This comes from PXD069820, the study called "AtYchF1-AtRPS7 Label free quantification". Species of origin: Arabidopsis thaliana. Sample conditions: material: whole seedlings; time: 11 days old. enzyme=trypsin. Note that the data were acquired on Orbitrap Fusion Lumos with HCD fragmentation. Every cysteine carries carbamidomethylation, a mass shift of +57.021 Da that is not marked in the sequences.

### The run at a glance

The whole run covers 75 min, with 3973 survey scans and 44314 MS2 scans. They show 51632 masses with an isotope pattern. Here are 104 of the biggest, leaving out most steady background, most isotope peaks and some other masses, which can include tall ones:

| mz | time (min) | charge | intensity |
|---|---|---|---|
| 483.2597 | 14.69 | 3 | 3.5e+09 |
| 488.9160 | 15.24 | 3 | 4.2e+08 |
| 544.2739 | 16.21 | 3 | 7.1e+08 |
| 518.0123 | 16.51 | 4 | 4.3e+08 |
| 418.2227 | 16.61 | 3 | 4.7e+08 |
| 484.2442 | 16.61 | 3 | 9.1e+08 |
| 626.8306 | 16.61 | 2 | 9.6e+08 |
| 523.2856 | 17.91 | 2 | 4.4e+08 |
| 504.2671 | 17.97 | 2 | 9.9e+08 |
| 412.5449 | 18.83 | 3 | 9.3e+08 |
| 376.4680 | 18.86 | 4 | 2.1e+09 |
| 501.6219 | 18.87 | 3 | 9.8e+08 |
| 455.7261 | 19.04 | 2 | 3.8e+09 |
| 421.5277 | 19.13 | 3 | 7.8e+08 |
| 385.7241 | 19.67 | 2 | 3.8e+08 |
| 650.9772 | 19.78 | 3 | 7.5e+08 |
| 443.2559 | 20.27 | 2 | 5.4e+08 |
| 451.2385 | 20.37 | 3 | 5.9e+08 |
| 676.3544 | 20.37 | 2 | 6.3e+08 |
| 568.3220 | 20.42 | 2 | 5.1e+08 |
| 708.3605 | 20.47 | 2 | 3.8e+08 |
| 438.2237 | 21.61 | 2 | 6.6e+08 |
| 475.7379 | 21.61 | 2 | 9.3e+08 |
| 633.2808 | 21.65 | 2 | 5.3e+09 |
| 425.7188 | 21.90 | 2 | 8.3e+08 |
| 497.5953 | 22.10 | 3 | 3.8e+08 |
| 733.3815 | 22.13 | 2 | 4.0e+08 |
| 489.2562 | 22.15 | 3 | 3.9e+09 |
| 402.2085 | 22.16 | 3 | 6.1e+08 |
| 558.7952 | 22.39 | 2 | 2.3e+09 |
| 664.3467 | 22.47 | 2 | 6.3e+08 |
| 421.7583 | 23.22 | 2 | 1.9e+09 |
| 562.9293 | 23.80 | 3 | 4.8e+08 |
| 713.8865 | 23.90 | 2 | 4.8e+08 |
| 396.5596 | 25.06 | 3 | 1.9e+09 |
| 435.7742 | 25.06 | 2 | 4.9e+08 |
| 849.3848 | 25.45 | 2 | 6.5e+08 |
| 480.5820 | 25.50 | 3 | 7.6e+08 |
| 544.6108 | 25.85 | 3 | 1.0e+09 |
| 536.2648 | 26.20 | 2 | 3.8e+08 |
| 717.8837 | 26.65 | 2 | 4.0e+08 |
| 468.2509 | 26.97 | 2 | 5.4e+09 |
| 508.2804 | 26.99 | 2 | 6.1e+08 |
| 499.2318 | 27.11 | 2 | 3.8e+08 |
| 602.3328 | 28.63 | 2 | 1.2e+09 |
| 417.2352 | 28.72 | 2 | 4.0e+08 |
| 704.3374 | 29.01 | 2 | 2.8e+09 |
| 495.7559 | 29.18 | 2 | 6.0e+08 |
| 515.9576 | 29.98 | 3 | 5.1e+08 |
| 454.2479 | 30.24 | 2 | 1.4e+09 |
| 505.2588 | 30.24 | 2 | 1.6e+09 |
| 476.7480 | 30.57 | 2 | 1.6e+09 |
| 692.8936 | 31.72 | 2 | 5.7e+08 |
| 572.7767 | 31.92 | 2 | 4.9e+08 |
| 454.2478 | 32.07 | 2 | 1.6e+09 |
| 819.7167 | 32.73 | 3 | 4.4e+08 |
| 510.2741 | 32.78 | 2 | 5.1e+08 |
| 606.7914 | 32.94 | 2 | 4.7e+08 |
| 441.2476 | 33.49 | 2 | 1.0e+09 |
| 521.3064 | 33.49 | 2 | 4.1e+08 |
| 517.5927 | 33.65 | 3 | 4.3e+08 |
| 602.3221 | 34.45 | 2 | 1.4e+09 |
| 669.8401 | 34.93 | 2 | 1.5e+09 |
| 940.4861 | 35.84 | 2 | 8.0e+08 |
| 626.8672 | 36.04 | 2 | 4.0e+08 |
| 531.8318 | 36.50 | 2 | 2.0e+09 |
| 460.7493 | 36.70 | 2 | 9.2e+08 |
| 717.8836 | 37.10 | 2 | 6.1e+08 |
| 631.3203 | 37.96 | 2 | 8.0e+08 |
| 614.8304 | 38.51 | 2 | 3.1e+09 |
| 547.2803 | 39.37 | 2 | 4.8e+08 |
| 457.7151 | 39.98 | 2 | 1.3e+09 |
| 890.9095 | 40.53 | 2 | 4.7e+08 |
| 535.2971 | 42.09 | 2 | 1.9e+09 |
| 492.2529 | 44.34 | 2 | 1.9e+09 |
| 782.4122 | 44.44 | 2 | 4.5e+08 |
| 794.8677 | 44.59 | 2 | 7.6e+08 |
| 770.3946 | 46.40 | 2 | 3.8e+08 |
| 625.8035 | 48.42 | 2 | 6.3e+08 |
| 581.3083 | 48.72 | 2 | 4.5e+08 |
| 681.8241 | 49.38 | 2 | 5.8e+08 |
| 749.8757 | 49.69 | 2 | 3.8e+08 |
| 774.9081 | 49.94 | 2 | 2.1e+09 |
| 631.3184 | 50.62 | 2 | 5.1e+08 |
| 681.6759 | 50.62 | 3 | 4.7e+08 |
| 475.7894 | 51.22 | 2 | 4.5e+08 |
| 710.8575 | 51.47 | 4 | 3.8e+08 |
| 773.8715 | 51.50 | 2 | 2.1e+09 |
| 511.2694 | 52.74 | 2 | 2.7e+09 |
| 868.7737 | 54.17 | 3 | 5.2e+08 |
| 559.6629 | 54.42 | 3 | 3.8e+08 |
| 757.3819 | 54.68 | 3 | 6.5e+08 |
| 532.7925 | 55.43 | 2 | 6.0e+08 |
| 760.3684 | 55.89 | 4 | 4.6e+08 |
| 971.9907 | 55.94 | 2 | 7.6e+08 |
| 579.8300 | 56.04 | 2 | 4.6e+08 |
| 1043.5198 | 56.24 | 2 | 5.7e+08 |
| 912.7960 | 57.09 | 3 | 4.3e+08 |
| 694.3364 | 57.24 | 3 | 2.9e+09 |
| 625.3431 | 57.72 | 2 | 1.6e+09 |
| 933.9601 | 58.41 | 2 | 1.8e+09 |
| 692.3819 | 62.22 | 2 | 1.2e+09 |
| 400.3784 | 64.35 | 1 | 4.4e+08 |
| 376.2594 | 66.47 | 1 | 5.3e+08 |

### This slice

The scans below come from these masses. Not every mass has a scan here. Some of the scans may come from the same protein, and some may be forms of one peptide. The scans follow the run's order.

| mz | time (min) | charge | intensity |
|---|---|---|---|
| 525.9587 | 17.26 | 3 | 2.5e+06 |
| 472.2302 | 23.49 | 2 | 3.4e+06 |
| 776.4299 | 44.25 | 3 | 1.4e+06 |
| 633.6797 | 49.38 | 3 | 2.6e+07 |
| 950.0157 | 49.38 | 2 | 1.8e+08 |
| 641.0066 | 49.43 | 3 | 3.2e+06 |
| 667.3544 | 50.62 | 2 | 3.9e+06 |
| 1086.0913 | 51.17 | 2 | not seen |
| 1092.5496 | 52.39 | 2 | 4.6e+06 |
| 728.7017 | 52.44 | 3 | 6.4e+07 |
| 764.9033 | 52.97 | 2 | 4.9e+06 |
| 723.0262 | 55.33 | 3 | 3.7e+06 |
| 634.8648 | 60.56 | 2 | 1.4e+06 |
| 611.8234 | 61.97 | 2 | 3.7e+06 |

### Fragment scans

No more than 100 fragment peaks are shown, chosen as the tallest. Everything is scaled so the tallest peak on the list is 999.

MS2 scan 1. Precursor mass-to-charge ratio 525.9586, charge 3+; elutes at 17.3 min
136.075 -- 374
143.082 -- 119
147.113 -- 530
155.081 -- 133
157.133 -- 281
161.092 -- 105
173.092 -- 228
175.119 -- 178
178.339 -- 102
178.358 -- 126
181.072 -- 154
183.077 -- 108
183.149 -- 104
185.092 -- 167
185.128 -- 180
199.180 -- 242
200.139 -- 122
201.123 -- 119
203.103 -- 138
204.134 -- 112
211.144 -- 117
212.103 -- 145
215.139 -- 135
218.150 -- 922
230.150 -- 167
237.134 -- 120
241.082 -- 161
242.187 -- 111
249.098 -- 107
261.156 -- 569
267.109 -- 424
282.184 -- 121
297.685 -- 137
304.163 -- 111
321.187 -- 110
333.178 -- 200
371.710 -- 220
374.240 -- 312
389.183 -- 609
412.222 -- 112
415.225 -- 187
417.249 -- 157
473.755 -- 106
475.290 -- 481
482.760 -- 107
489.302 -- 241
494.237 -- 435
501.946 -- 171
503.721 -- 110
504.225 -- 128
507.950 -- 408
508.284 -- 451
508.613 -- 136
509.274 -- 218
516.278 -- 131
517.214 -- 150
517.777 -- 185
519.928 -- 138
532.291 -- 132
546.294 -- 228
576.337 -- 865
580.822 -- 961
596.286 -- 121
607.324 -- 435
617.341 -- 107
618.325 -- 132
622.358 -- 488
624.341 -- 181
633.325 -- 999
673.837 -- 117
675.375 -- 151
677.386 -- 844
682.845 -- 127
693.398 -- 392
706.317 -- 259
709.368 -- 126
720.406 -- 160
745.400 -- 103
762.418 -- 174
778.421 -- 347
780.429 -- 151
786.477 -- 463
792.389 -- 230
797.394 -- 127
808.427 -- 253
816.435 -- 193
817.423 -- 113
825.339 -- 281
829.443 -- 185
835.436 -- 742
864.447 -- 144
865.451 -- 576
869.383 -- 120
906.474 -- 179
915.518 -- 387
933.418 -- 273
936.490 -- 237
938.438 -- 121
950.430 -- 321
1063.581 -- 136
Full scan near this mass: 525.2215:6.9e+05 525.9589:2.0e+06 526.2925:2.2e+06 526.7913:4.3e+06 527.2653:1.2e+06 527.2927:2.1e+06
Candidates, best first:
1) EATKPLASTTTTIGGK (confidence 99%)
Labelled peaks:
  147.11 y1
  204.13 y2
  261.16 y3
  374.24 y4
  475.29 y5
  576.34 y6
  677.39 y7
  778.42 y8
  865.45 y9
  936.49 y10
  183.08 b2-H2O
  412.22 b4-H2O
  509.27 b5-H2O
  622.36 b6-H2O
  693.40 b7-H2O
  780.43 b8-H2O
  173.09 a2
  282.18 int PLA
Likely also present: HENIIIDAK, 2+, precursor 526.79. Ions: y2 218.15, b2 267.11, y3 333.18, b4 494.24, b5 607.32, b6 720.41, y7 786.48, b7 835.44, b8 906.47, y8 915.52

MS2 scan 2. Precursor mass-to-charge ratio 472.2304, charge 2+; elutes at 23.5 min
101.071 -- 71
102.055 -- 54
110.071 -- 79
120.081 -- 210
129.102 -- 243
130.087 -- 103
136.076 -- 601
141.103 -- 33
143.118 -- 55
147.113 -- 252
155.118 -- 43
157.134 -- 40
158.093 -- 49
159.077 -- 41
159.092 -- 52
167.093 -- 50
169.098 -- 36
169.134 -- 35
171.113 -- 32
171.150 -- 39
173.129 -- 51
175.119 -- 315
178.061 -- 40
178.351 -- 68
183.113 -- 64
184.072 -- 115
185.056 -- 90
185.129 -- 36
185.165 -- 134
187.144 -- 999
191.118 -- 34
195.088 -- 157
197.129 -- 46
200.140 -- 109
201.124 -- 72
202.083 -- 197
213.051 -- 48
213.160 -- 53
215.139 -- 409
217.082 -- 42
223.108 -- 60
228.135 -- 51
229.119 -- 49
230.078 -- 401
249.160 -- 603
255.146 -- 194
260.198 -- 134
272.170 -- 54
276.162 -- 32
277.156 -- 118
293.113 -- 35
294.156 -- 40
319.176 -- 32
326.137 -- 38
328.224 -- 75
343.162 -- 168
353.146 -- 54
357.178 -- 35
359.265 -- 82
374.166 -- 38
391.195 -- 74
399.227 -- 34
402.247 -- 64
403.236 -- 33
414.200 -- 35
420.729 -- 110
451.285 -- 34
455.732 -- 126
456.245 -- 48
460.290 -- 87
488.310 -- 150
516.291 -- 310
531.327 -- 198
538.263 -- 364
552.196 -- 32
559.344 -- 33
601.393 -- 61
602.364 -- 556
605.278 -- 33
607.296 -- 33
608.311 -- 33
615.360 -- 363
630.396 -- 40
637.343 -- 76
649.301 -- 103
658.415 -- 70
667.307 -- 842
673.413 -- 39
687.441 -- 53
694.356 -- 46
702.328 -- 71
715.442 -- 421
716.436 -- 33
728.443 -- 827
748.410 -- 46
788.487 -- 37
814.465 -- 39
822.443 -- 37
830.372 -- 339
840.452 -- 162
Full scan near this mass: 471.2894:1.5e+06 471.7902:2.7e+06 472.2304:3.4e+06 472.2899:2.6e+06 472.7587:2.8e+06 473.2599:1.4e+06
Candidates, best first:
1) LYEFSER (confidence 99%)
Labelled peaks:
  175.12 y1
  391.20 y3
  538.26 y4
  667.31 y5
  830.37 y6
  277.16 b2
  158.09 y1-NH3
  374.17 y3-NH3
  649.30 y5-H2O
  249.16 a2
  102.06 immonium E
  120.08 immonium F
  136.08 immonium Y

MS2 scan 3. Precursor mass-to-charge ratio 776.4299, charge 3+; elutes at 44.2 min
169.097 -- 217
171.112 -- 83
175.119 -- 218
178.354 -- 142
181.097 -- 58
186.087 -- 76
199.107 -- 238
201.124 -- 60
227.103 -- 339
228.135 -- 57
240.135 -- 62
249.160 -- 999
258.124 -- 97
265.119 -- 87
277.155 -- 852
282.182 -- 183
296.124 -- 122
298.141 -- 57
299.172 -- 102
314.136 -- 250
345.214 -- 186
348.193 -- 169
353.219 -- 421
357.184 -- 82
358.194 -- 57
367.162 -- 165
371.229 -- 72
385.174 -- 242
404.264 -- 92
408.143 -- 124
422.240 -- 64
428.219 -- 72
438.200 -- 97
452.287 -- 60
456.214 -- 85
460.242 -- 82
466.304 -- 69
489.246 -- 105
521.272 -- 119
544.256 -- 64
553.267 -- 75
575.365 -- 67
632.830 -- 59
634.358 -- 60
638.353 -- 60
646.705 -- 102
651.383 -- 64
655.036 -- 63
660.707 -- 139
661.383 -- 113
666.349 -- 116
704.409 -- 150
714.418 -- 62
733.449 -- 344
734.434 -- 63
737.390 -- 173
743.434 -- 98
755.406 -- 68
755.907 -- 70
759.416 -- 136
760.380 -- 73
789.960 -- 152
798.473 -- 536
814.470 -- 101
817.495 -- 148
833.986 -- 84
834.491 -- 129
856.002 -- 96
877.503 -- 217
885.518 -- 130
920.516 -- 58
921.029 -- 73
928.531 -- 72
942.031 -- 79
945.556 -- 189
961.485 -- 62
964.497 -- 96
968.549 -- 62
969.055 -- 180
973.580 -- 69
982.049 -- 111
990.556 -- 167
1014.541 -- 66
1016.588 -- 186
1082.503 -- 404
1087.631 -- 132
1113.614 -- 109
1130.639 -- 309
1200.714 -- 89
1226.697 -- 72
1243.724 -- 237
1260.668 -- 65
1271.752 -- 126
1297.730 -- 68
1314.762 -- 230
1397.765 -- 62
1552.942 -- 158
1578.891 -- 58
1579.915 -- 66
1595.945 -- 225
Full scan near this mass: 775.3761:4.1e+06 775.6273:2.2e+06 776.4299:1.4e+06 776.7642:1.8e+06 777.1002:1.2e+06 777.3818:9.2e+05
Candidates, best first:
1) LYAPESAPALALNAQIEK[+43.0058]TKR (confidence 85%)
Labelled peaks:
  175.12 y1
  404.26 y3
  575.37 y4
  704.41 y5
  817.50 y6
  945.56 y7
  1016.59 y8
  1130.64 y9
  1243.72 y10
  1314.76 y11
  714.42 y12 2+
  1595.95 y14
  798.47 y14 2+
  833.99 y15 2+
  877.50 y16 2+
  942.03 y17 2+
  990.56 y18 2+
  660.71 y18 3+
  277.16 b2
  348.19 b3
  928.53 y7-NH3
  1113.61 y9-NH3
  1226.70 y10-NH3
  1297.73 y11-NH3
  1578.89 y14-NH3
  789.96 y14-NH3 2+
  982.05 y18-NH3 2+
  249.16 a2
  169.10 int AP
  186.09 int NA
  199.11 int PE-CO
  227.10 int PE
  228.14 int LN
  240.14 int APA
  282.18 int PAL
  296.12 int PES-H2O
  298.14 int APE
  299.17 int ALN
  314.14 int PES
  353.22 int APAL
  385.17 int APES
  466.30 int PALAL
  553.27 int PESAPA
  834.49 y15 2+ M+1

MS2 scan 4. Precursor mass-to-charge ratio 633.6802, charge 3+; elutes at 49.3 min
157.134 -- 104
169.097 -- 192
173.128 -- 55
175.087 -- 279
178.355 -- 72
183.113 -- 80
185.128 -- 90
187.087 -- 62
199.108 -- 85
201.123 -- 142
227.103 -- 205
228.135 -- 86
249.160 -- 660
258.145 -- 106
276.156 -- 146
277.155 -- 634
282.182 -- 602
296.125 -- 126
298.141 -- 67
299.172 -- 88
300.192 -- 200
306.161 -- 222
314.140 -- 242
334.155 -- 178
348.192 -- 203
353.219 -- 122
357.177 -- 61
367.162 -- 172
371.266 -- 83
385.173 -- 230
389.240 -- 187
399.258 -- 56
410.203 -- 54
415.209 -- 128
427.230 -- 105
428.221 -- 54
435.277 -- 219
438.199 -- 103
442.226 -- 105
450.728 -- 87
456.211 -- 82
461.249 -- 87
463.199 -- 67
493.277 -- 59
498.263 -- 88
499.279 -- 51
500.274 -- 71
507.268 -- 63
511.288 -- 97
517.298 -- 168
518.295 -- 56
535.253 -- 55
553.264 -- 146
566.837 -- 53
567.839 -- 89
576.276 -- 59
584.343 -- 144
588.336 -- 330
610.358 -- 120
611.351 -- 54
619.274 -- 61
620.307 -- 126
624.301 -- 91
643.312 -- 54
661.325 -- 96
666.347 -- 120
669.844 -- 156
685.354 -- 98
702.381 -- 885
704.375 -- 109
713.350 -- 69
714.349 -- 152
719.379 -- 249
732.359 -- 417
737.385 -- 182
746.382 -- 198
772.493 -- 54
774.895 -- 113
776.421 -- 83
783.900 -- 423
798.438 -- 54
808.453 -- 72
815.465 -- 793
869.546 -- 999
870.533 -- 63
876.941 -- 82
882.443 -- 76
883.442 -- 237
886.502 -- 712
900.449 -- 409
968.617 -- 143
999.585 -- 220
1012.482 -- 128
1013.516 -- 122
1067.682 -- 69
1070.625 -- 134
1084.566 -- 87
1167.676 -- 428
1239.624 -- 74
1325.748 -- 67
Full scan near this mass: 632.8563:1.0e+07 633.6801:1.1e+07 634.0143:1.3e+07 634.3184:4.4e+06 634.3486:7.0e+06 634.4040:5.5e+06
Compared with scan 3, the neutral mass is about 428.25 Da lighter. Shared peaks include scan 3's b2 and b3. Moved by the same mass: scan 3's y5 to 276.16 (y2 here), y6 to 389.24 (y3 here), y7 to 517.30 (y4 here), y8 to 588.34 (y5 here), y9 to 702.38 (y6 here).
Candidates, best first:
1) LYAPESAPALALNAQIEK (confidence 99%)
Labelled peaks:
  276.16 y2
  389.24 y3
  517.30 y4
  588.34 y5
  702.38 y6
  815.47 y7
  886.50 y8
  999.59 y9
  1070.63 y10
  1167.68 y11
  584.34 y11 2+
  1325.75 y13
  776.42 y15 2+
  277.16 b2
  348.19 b3
  661.33 b6
  732.36 b7
  900.45 b9
  1084.57 b11
  258.15 y2-H2O
  500.27 y4-NH3
  685.35 y6-NH3
  798.44 y7-NH3
  611.35 y12-NH3 2+
  719.38 y14-NH3 2+
  643.31 b6-H2O
  714.35 b7-H2O
  882.44 b9-H2O
  249.16 a2
  157.13 int AL-CO
  169.10 int AP
  185.13 int AL
  199.11 int PE-CO
  227.10 int PE
  228.14 int LN
  282.18 int PAL
  298.14 int APE
  299.17 int ALN
  353.22 int APAL
  385.17 int APES
  427.23 int LNAQ
  553.26 int PESAPA
Likely also present: FWEVVNLEHGIDQTGR, 3+, precursor 633.98. Ions: b2 334.16, y4 461.25, b3 463.20, y5 576.28, y7 746.38, y8 883.44, y9 1012.48

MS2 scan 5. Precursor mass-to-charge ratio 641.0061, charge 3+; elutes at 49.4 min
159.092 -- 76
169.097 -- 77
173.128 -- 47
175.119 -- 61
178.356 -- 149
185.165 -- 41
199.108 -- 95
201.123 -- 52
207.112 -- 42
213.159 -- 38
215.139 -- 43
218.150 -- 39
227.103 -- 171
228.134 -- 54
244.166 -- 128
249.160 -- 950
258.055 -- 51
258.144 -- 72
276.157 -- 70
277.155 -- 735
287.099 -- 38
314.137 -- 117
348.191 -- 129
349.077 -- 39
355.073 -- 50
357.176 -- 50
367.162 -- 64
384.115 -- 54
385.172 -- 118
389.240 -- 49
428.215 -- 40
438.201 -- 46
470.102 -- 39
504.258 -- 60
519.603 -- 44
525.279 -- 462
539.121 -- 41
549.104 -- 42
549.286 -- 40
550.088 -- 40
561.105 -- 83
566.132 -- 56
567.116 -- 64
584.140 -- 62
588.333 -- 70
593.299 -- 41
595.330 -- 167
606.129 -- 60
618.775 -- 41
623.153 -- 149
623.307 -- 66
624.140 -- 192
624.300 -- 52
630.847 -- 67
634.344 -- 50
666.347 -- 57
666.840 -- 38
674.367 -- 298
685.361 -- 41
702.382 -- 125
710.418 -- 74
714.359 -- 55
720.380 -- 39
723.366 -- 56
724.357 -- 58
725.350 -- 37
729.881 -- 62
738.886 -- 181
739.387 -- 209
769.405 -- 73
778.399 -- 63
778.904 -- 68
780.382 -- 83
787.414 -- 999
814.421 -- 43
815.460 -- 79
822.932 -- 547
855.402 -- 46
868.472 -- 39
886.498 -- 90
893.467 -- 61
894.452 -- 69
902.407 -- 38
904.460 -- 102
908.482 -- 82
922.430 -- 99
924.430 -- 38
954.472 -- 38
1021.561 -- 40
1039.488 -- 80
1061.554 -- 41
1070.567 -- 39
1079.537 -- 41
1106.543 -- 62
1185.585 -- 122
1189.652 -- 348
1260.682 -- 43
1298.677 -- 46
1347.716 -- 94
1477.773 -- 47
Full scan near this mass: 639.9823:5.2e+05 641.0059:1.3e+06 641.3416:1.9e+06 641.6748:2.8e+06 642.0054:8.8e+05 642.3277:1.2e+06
Candidates, best first: not identified

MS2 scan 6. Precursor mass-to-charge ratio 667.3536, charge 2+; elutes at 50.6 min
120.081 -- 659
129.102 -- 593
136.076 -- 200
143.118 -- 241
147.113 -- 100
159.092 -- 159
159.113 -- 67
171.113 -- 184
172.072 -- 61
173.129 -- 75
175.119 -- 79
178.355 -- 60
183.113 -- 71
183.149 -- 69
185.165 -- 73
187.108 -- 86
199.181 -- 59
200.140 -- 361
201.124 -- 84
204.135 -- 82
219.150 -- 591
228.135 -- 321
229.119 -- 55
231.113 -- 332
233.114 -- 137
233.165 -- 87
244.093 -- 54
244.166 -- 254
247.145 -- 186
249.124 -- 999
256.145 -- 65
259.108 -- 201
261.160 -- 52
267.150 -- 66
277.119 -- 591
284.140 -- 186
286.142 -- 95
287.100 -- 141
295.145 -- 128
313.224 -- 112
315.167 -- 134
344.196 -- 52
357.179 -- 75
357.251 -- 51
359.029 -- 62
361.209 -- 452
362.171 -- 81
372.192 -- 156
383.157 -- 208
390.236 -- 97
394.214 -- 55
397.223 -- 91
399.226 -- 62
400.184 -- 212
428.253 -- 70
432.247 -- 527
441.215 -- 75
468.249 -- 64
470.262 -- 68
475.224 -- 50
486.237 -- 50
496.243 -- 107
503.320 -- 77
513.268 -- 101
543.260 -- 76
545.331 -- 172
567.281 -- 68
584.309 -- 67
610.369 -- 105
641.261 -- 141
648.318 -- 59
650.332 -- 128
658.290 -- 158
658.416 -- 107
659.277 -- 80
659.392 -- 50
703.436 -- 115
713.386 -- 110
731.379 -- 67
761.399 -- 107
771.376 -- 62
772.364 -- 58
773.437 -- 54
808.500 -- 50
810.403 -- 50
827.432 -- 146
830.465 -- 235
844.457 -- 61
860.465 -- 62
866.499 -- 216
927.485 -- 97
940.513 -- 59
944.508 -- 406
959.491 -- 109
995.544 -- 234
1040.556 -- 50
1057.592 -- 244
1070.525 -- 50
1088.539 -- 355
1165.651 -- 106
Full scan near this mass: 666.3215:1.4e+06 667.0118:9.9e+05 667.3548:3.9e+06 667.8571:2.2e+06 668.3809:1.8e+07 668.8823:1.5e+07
Candidates, best first:
1) EFLNGDLIAKDV (confidence 99%)
Labelled peaks:
  233.11 y2
  361.21 y3
  432.25 y4
  545.33 y5
  658.42 y6
  773.44 y7
  830.47 y8
  944.51 y9
  1057.59 y10
  277.12 b2
  927.49 y9-NH3
  1040.56 y10-NH3
  259.11 b2-H2O
  372.19 b3-H2O
  486.24 b4-H2O
  543.26 b5-H2O
  658.29 b6-H2O
  771.38 b7-H2O
  249.12 a2
  286.14 int GDL
  287.10 int NGD
  313.22 int IAK
  315.17 int AKD
  399.23 int GDLI
  400.18 int LNGD
  428.25 int IAKD
  120.08 immonium F

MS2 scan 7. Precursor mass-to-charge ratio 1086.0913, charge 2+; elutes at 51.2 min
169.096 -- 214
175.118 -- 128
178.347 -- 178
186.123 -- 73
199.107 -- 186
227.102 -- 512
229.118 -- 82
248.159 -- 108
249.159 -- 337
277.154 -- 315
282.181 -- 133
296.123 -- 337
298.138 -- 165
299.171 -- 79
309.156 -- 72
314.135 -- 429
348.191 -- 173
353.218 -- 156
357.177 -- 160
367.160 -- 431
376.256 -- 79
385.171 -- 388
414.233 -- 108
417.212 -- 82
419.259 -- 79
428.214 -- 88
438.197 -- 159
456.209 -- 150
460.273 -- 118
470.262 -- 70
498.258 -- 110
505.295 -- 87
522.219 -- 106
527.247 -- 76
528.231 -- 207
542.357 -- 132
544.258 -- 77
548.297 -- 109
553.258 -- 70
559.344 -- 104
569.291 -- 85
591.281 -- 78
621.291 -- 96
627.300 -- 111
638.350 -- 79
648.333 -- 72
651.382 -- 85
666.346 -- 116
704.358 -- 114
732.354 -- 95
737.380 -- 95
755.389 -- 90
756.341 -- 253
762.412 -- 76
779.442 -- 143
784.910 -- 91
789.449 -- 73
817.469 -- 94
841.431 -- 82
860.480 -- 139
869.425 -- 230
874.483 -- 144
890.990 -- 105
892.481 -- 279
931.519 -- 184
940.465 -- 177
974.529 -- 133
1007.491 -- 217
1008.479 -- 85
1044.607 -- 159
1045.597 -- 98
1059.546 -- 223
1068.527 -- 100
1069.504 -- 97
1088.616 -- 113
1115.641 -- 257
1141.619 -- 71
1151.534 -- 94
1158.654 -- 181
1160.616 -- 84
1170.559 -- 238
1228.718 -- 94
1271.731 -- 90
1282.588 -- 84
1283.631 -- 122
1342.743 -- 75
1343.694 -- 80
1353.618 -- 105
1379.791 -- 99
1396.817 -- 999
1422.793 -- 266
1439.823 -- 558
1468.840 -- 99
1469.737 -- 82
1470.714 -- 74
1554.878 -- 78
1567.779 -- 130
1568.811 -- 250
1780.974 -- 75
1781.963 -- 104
Against scan 3, the neutral mass is about 156.10 Da lighter. Shared peaks include that scan's b2 and b3. Shifted by that mass: that scan's y3 to 248.16 (y2 here), y4 to 419.26 (y3 here), y5 to 548.30 (y4 here), y7 to 789.45 (y6 here), y8 to 860.48 (y7 here).
Candidates, best first:
1) LYAPESAPALALNAQIEK[+43.0058]TK (confidence 70%)
Labelled peaks:
  248.16 y2
  419.26 y3
  548.30 y4
  789.45 y6
  860.48 y7
  974.53 y8
  1158.65 y10
  1271.73 y11
  1342.74 y12
  1439.82 y13
  277.15 b2
  348.19 b3
  732.35 b7
  1141.62 y10-NH3
  1422.79 y13-NH3
  249.16 a2
  704.36 a7

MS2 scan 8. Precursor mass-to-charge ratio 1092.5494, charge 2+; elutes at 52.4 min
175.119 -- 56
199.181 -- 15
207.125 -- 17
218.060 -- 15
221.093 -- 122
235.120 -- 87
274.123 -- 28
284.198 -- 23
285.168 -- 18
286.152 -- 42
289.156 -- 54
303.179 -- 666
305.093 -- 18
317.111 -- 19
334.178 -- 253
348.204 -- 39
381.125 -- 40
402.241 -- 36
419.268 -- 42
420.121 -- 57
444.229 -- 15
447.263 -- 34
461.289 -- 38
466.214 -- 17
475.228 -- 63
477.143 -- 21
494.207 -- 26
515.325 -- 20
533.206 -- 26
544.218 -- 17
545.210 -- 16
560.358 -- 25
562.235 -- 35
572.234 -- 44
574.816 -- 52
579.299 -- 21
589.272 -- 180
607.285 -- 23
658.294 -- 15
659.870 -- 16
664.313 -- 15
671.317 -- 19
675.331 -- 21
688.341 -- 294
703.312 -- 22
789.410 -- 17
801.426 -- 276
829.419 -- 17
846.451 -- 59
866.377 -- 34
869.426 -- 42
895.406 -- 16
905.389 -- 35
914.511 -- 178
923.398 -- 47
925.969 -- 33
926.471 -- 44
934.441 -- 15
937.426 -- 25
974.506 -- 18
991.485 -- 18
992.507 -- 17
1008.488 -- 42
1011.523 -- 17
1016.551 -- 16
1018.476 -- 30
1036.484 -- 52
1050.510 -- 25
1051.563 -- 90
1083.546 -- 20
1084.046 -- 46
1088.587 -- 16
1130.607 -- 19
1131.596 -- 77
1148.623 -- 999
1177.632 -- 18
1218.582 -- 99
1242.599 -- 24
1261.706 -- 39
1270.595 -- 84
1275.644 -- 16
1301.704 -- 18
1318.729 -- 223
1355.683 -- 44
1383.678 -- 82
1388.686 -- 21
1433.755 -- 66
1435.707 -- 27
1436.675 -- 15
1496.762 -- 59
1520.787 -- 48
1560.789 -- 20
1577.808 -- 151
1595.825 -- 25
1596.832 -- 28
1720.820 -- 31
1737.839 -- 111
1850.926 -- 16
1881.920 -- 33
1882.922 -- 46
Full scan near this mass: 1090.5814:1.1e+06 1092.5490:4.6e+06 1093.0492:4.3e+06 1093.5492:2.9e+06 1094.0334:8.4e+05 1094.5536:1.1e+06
Candidates, best first:
1) YGLLCGSDGLPHLIVNGDQR (confidence 99%)
Labelled peaks:
  175.12 y1
  303.18 y2
  475.23 y4
  589.27 y5
  688.34 y6
  801.43 y7
  914.51 y8
  1051.56 y9
  1148.62 y10
  574.82 y10 2+
  1261.71 y11
  1318.73 y12
  659.87 y12 2+
  1433.76 y13
  1520.79 y14
  1577.81 y15
  789.41 y15 2+
  1737.84 y16
  869.43 y16 2+
  1850.93 y17
  925.97 y17 2+
  221.09 b2
  334.18 b3
  447.26 b4
  664.31 b6
  866.38 b8
  923.40 b9
  1036.48 b10
  1270.60 b12
  1383.68 b13
  1496.76 b14
  1595.83 b15
  1881.92 b18
  285.17 y2-H2O
  286.15 y2-NH3
  671.32 y6-NH3
  1130.61 y10-H2O
  1131.60 y10-NH3
  1301.70 y12-NH3
  1560.79 y15-NH3
  1720.82 y16-NH3
  905.39 b9-H2O
  1018.48 b10-H2O
  419.27 a4
  895.41 a9
  1008.49 a10
  1242.60 a12
  1355.68 a13
  1083.55 parent-H2O 2+
  1084.05 parent-NH3 2+
  207.13 int PH-CO
  218.06 int CG
  235.12 int PH
  274.12 int LC
  284.20 int GLL
  305.09 int CGS
  317.11 int GSDG
  348.20 int LPH
  420.12 int CGSD
  444.23 int GLLC
  461.29 int LPHL
  560.36 int PHLIV
  926.47 y17 2+ M+1
  1596.83 b15 M+1
  1882.92 b18 M+1

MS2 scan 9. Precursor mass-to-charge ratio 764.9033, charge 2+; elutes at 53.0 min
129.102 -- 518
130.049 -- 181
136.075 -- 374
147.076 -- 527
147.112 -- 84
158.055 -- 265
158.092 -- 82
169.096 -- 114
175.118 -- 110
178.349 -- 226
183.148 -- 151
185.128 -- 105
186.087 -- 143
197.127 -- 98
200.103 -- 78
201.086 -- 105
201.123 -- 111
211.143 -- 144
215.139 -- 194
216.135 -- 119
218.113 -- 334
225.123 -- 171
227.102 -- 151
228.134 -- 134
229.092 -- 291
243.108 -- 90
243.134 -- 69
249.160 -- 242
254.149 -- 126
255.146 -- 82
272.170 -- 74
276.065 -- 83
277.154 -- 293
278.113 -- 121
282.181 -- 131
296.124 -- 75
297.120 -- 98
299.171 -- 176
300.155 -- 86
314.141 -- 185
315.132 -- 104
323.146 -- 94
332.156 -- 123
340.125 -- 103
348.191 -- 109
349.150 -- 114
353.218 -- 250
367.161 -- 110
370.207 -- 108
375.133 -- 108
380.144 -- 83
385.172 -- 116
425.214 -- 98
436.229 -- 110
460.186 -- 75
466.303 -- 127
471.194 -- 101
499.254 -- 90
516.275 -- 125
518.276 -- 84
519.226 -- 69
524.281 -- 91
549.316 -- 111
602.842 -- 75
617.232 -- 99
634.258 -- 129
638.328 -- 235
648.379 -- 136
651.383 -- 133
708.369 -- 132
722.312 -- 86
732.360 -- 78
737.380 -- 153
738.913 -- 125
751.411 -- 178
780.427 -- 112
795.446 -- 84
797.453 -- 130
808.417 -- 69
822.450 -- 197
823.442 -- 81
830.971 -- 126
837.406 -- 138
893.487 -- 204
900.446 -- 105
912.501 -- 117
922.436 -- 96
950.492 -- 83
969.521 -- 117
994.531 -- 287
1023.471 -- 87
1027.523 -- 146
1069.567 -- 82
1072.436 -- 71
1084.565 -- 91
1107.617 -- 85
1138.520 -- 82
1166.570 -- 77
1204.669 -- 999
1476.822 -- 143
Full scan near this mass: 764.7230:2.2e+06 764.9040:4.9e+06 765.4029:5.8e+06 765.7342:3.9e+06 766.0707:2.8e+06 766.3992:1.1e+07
Relative to scan 4, the neutral mass is about 370.23 Da lighter. Recurring here: scan 4's b2, b3, b7, b9 and b11. Shifted by that mass: that scan's y4 to 147.08 (y1 here), y5 to 218.11 (y2 here), y6 to 332.16 (y3 here), y8 to 516.28 (y5 here), y11 to 797.45 (y8 here).
Candidates, best first:
1) LYAPESAPALALNAQ (confidence 99%)
Labelled peaks:
  147.08 y1
  218.11 y2
  332.16 y3
  516.28 y5
  797.45 y8
  277.15 b2
  348.19 b3
  732.36 b7
  900.45 b9
  1084.57 b11
  130.05 y1-NH3
  200.10 y2-H2O
  201.09 y2-NH3
  315.13 y3-NH3
  499.25 y5-NH3
  780.43 y8-NH3
  249.16 a2
  282.18 int PAL
  299.17 int ALN
  353.22 int APAL
  370.21 int ALNA
  385.17 int APES
  466.30 int PALAL
  136.08 immonium Y

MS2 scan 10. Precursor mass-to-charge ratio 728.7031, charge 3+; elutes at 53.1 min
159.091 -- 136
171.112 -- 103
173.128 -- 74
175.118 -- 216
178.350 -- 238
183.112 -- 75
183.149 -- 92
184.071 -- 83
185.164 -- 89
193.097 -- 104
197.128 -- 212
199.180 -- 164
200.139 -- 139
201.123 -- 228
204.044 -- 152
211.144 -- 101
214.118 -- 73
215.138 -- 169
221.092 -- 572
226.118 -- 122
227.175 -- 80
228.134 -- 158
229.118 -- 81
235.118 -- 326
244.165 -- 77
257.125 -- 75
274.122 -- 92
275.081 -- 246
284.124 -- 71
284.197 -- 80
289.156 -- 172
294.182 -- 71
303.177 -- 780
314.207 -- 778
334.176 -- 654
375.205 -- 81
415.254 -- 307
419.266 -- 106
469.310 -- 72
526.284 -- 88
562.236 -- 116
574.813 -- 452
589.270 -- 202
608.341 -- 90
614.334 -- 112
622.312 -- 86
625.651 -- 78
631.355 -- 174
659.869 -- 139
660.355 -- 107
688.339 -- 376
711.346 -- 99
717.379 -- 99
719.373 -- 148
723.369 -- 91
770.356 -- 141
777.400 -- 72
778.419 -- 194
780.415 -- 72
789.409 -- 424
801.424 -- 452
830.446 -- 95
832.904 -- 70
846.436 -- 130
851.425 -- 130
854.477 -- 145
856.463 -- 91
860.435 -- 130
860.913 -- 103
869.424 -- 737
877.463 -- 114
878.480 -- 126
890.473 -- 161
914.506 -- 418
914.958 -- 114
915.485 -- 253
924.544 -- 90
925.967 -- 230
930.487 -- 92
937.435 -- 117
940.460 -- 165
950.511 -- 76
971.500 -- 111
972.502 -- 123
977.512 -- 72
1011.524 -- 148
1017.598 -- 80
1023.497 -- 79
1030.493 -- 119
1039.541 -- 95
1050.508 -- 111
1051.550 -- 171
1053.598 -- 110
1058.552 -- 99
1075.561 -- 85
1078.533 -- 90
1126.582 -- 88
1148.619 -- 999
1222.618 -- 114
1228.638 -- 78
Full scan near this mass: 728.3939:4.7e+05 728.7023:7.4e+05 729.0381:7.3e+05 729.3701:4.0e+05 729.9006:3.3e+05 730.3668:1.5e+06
The same neutral mass as scan 8, at another charge. Shared peaks include scan 8's y8, y9, y10, y10 2+, y12 2+, y15 2+, y16 2+ and y17 2+.
Candidates, best first:
1) YGLLCGSDGLPHLIVNGDQR (confidence 99%)
Labelled peaks:
  175.12 y1
  303.18 y2
  589.27 y5
  688.34 y6
  801.42 y7
  914.51 y8
  1051.55 y9
  526.28 y9 2+
  1148.62 y10
  574.81 y10 2+
  631.36 y11 2+
  659.87 y12 2+
  717.38 y13 2+
  789.41 y15 2+
  869.42 y16 2+
  925.97 y17 2+
  221.09 b2
  334.18 b3
  860.91 y16-NH3 2+
  846.44 b16-H2O 2+
  193.10 a2
  171.11 int GL
  183.15 int LP-CO
  199.18 int LL-CO
  211.14 int LP
  214.12 int VN
  227.18 int LL
  235.12 int PH
  274.12 int LC
  284.20 int GLL

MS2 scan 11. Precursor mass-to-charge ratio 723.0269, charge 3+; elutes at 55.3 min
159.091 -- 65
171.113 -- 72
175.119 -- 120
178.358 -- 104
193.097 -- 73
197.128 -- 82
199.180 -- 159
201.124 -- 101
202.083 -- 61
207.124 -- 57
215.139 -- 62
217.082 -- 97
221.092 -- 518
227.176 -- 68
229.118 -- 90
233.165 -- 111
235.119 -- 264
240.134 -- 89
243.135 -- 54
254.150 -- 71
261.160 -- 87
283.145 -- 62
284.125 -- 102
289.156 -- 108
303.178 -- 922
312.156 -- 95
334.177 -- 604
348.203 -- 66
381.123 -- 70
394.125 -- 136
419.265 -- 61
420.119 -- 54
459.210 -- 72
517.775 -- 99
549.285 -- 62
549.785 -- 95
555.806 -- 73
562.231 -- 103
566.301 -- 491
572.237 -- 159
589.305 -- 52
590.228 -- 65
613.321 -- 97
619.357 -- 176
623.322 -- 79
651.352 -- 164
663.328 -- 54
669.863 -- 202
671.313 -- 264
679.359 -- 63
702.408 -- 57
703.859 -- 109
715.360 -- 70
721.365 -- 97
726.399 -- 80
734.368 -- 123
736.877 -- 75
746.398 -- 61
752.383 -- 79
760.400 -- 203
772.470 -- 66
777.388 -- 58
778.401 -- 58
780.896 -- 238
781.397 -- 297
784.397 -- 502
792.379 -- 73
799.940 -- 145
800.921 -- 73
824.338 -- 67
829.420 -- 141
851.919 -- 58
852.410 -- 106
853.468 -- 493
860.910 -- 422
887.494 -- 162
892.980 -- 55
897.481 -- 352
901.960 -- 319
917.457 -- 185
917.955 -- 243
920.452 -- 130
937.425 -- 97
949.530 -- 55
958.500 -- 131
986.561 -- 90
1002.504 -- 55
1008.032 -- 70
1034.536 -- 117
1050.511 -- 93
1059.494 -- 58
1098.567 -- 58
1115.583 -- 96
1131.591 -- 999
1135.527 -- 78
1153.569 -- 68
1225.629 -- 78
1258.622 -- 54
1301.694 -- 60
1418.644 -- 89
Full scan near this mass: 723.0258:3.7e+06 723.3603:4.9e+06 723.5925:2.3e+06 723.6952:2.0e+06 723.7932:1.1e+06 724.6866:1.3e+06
Relative to scan 8, this peptide measures about 17.03 Da lighter. The peaks in common include that scan's b2, b3, y1 and y2. Moved by the same mass: that scan's y6 to 671.31, y7 to 784.40, y8 to 897.48, y9 to 1034.54, y10 to 1131.59.
Candidates, best first:
1) YGLLCGSDGLPHLIVN[-17.0265]GDQR (confidence 70%)
Labelled peaks:
  175.12 y1
  303.18 y2
  671.31 y6
  784.40 y7
  897.48 y8
  1034.54 y9
  517.78 y9 2+
  1131.59 y10
  566.30 y10 2+
  1301.69 y12
  651.35 y12 2+
  752.38 y14 2+
  780.90 y15 2+
  860.91 y16 2+
  917.46 y17 2+
  1002.50 y19 2+
  221.09 b2
  334.18 b3
  193.10 a2
  171.11 int GL
  199.18 int LL-CO
  207.12 int PH-CO
  227.18 int LL
  235.12 int PH
  348.20 int LPH
  420.12 int CGSD
  781.40 y15 2+ M+1
  917.96 y17 2+ M+1

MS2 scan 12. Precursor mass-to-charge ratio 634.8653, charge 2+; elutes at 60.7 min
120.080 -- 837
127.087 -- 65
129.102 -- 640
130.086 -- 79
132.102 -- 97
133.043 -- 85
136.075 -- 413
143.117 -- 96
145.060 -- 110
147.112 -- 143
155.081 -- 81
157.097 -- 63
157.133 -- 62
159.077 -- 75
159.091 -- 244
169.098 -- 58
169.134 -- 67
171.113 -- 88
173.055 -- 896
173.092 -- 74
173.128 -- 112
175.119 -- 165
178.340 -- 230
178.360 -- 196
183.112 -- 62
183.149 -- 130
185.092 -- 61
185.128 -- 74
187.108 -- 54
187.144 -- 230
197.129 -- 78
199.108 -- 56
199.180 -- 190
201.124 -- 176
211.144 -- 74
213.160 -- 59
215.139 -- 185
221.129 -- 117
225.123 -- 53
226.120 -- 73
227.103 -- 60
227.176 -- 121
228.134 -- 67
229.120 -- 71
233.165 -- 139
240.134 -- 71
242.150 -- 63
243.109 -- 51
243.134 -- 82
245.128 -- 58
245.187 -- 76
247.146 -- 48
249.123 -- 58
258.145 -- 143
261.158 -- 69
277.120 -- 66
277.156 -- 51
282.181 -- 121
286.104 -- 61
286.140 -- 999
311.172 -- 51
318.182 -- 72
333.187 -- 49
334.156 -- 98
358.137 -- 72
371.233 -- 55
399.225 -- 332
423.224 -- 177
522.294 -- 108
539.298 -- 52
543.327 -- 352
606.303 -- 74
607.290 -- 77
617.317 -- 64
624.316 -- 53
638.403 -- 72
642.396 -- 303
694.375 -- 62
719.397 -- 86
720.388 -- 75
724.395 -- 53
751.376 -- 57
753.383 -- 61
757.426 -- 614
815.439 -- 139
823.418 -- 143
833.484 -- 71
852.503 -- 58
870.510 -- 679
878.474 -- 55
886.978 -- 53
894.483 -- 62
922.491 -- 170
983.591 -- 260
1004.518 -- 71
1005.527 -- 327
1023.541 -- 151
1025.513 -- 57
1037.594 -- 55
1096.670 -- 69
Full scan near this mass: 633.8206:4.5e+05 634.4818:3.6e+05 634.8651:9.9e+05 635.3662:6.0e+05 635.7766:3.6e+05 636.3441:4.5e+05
Candidates, best first:
1) [+43.0058]-EIIIDVPLASR (confidence 90%)
Labelled peaks:
  175.12 y1
  333.19 y3
  543.33 y5
  642.40 y6
  757.43 y7
  870.51 y8
  983.59 y9
  1096.67 y10
  173.06 b1
  286.14 b2
  399.23 b3
  245.13 y2-NH3
  852.50 y8-H2O
  145.06 a1
  258.15 a2
  371.23 a3
  282.18 int PLA

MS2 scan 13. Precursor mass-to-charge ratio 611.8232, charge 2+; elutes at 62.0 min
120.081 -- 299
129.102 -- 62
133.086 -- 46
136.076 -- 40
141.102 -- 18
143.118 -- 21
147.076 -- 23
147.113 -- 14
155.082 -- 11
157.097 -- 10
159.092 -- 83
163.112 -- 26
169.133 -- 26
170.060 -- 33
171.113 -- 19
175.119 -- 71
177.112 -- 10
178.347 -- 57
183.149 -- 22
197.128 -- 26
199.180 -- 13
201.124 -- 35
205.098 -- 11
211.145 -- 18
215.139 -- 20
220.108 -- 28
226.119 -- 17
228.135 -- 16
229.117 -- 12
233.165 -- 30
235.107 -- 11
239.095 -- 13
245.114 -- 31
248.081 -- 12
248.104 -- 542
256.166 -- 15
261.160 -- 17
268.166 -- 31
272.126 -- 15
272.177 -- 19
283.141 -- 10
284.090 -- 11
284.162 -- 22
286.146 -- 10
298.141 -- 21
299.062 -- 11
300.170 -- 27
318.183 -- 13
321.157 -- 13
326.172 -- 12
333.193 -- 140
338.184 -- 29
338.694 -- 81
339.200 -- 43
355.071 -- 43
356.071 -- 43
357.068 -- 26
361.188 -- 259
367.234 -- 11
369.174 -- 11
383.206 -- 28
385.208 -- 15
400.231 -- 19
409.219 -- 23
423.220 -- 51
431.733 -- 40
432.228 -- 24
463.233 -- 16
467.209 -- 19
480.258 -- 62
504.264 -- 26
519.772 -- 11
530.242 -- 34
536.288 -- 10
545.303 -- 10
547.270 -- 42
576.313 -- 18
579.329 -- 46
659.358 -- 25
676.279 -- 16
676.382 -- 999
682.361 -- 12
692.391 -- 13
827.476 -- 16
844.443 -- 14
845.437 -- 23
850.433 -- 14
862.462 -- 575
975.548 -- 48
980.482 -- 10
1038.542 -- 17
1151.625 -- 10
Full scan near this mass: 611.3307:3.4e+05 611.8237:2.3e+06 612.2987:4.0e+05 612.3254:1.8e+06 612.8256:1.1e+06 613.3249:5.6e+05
Candidates, best first:
1) [+43.0058]-GFIWPVAAYR (confidence 85%)
Labelled peaks:
  175.12 y1
  338.18 y2
  409.22 y3
  480.26 y4
  579.33 y5
  676.38 y6
  338.69 y6 2+
  862.46 y7
  431.73 y7 2+
  975.55 y8
  248.10 b2
  361.19 b3
  547.27 b4
  321.16 y2-NH3
  463.23 y4-NH3
  659.36 y6-NH3
  845.44 y7-NH3
  423.22 y7-NH3 2+
  220.11 a2
  333.19 a3
  143.12 int VA-CO
  169.13 int PV-CO
  171.11 int VA
  197.13 int PV
  233.17 int FI-CO
  235.11 int AY
  261.16 int FI
  268.17 int PVA
  272.18 int IW-CO
  300.17 int IW
  383.21 int WPV
  120.08 immonium F
  136.08 immonium Y
  159.09 immonium W

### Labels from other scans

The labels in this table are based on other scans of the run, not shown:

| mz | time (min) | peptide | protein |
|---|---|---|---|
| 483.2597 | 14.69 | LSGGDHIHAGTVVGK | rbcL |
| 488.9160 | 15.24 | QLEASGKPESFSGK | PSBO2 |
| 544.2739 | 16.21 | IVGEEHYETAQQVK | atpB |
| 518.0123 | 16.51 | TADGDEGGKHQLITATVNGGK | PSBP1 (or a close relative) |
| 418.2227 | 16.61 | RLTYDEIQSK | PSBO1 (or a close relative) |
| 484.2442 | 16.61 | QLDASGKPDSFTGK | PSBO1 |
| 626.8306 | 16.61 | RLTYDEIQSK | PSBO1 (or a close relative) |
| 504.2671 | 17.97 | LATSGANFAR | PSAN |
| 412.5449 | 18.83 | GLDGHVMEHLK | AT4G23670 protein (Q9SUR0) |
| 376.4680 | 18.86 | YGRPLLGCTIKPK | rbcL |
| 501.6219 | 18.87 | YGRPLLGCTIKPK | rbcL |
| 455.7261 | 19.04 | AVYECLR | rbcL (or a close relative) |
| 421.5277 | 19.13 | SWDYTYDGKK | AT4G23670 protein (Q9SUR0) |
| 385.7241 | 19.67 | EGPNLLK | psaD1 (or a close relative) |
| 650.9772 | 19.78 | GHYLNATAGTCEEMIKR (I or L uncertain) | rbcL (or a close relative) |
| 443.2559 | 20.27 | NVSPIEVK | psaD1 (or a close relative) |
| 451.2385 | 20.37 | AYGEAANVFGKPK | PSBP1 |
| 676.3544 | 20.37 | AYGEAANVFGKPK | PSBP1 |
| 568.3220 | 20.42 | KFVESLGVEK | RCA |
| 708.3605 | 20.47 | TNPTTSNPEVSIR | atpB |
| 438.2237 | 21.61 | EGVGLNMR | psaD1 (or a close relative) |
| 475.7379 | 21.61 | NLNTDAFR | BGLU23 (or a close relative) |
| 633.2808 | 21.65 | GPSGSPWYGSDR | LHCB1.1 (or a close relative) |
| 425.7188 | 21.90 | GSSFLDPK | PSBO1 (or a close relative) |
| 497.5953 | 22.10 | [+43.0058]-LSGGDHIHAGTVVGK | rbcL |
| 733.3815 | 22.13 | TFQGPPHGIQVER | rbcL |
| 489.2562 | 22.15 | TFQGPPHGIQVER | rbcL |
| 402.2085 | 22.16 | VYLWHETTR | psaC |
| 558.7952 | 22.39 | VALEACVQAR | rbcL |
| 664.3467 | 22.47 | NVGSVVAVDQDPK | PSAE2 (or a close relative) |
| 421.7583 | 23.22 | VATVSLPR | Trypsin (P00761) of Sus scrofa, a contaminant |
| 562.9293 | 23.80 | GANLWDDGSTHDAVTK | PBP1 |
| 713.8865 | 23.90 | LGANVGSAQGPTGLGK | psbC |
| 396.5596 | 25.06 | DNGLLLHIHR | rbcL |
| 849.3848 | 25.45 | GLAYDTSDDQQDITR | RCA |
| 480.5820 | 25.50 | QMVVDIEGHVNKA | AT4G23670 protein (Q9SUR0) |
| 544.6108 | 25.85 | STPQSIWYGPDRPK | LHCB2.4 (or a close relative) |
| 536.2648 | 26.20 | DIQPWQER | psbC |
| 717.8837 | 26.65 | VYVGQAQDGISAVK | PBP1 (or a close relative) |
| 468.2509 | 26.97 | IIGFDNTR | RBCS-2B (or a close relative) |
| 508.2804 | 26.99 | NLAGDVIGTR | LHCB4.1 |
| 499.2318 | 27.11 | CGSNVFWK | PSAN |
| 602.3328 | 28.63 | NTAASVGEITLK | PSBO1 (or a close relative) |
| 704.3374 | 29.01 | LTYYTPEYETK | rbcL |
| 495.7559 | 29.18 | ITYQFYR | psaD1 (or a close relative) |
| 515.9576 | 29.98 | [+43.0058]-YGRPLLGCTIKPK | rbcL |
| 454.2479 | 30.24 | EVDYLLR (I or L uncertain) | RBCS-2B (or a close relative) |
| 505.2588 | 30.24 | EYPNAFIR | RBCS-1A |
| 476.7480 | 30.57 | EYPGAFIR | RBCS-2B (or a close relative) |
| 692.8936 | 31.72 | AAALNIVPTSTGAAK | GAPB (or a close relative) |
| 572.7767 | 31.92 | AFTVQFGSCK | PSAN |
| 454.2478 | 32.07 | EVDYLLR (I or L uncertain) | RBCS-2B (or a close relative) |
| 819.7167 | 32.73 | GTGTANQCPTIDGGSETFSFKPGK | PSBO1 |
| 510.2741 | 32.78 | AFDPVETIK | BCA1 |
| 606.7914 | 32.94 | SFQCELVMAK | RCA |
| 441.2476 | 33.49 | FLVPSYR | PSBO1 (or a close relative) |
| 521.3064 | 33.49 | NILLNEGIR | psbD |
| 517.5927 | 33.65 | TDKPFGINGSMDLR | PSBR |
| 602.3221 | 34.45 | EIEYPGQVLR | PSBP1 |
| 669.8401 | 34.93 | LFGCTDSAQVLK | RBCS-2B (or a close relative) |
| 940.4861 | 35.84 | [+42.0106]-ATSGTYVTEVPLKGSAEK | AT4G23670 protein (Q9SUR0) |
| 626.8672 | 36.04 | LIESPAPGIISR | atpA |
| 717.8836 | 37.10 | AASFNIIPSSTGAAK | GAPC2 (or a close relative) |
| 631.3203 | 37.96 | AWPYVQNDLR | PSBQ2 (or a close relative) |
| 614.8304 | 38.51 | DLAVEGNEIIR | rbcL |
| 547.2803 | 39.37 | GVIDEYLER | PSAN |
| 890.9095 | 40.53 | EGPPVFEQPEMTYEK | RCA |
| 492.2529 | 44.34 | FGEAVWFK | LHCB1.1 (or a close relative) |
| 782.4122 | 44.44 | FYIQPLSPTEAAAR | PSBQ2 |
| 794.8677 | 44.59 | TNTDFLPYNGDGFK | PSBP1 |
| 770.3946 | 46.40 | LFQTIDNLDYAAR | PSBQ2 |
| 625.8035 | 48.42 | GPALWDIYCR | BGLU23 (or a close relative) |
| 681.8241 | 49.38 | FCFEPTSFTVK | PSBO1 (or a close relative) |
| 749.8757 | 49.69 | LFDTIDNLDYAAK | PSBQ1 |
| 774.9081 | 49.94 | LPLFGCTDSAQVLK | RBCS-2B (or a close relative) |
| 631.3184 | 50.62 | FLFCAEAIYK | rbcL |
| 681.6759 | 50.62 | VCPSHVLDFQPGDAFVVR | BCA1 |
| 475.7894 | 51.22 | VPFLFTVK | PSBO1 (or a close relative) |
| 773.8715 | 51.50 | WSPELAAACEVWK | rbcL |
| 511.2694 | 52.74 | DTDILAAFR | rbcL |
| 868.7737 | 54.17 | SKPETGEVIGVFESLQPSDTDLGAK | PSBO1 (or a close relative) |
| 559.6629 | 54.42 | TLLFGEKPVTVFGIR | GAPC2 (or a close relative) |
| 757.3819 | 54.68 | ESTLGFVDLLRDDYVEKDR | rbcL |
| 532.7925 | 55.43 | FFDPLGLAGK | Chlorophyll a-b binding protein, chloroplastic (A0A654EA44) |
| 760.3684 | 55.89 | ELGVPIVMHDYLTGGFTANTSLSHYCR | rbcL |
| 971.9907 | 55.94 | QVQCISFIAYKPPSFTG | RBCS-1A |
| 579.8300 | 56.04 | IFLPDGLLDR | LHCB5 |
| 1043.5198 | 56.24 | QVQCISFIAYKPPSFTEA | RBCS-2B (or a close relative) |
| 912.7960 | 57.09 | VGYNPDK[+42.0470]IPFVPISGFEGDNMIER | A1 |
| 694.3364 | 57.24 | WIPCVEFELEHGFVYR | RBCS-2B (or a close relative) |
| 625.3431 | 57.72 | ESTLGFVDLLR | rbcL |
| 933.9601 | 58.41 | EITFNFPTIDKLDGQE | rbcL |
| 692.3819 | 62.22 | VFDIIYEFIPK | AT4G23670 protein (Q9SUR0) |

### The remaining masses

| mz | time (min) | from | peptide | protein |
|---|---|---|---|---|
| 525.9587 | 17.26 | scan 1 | EATKPLASTTTTIGGK | hypothetical protein (A0A7G2EF98) |
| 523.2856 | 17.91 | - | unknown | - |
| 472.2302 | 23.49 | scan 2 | LYEFSER | hypothetical protein (A0A7G2EF98) |
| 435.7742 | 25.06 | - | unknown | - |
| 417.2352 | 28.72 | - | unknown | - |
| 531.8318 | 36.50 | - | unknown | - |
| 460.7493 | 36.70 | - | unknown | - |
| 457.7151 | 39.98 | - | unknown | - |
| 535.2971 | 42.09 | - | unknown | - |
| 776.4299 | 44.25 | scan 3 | LYAPESAPALALNAQIEK[+43.0058]TKR | PSAF |
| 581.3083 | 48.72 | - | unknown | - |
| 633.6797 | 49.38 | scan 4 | LYAPESAPALALNAQIEK | PSAF |
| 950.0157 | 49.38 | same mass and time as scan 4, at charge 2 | LYAPESAPALALNAQIEK | PSAF |
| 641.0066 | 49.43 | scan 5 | unknown | - |
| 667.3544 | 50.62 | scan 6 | EFLNGDLIAKDV | PSAF |
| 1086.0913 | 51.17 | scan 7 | LYAPESAPALALNAQIEK[+43.0058]TK (uncertain) | PSAF, if the peptide is right |
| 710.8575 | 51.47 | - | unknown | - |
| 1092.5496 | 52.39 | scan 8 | YGLLCGSDGLPHLIVNGDQR | PSAF |
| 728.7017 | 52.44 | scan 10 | YGLLCGSDGLPHLIVNGDQR | PSAF |
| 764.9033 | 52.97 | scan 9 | LYAPESAPALALNAQ | PSAF |
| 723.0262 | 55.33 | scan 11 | YGLLCGSDGLPHLIVN[-17.0265]GDQR (uncertain) | PSAF, if the peptide is right |
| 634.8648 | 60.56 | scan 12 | [+43.0058]-EIIIDVPLASR | PSAF |
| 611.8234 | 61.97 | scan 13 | [+43.0058]-GFIWPVAAYR | PSAF |
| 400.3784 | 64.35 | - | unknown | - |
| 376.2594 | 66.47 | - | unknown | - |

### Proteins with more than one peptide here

- Scans 1 and 2: 2 peptides of hypothetical protein (AT9943_LOCUS8433, A0A7G2EF98). These scans cover residues 15-21 and 473-488 of its 1652 residues.
- Scans 3, 4, 6, 8, 9, 10, 12 and 13: 7 peptides of Photosystem I reaction center subunit III, chloroplastic (PSAF, Q9SHE8). These scans cover residues 98-118, 126-145, 185-195 and 200-221 of its 221 residues. Scans 7 and 11 may belong here too.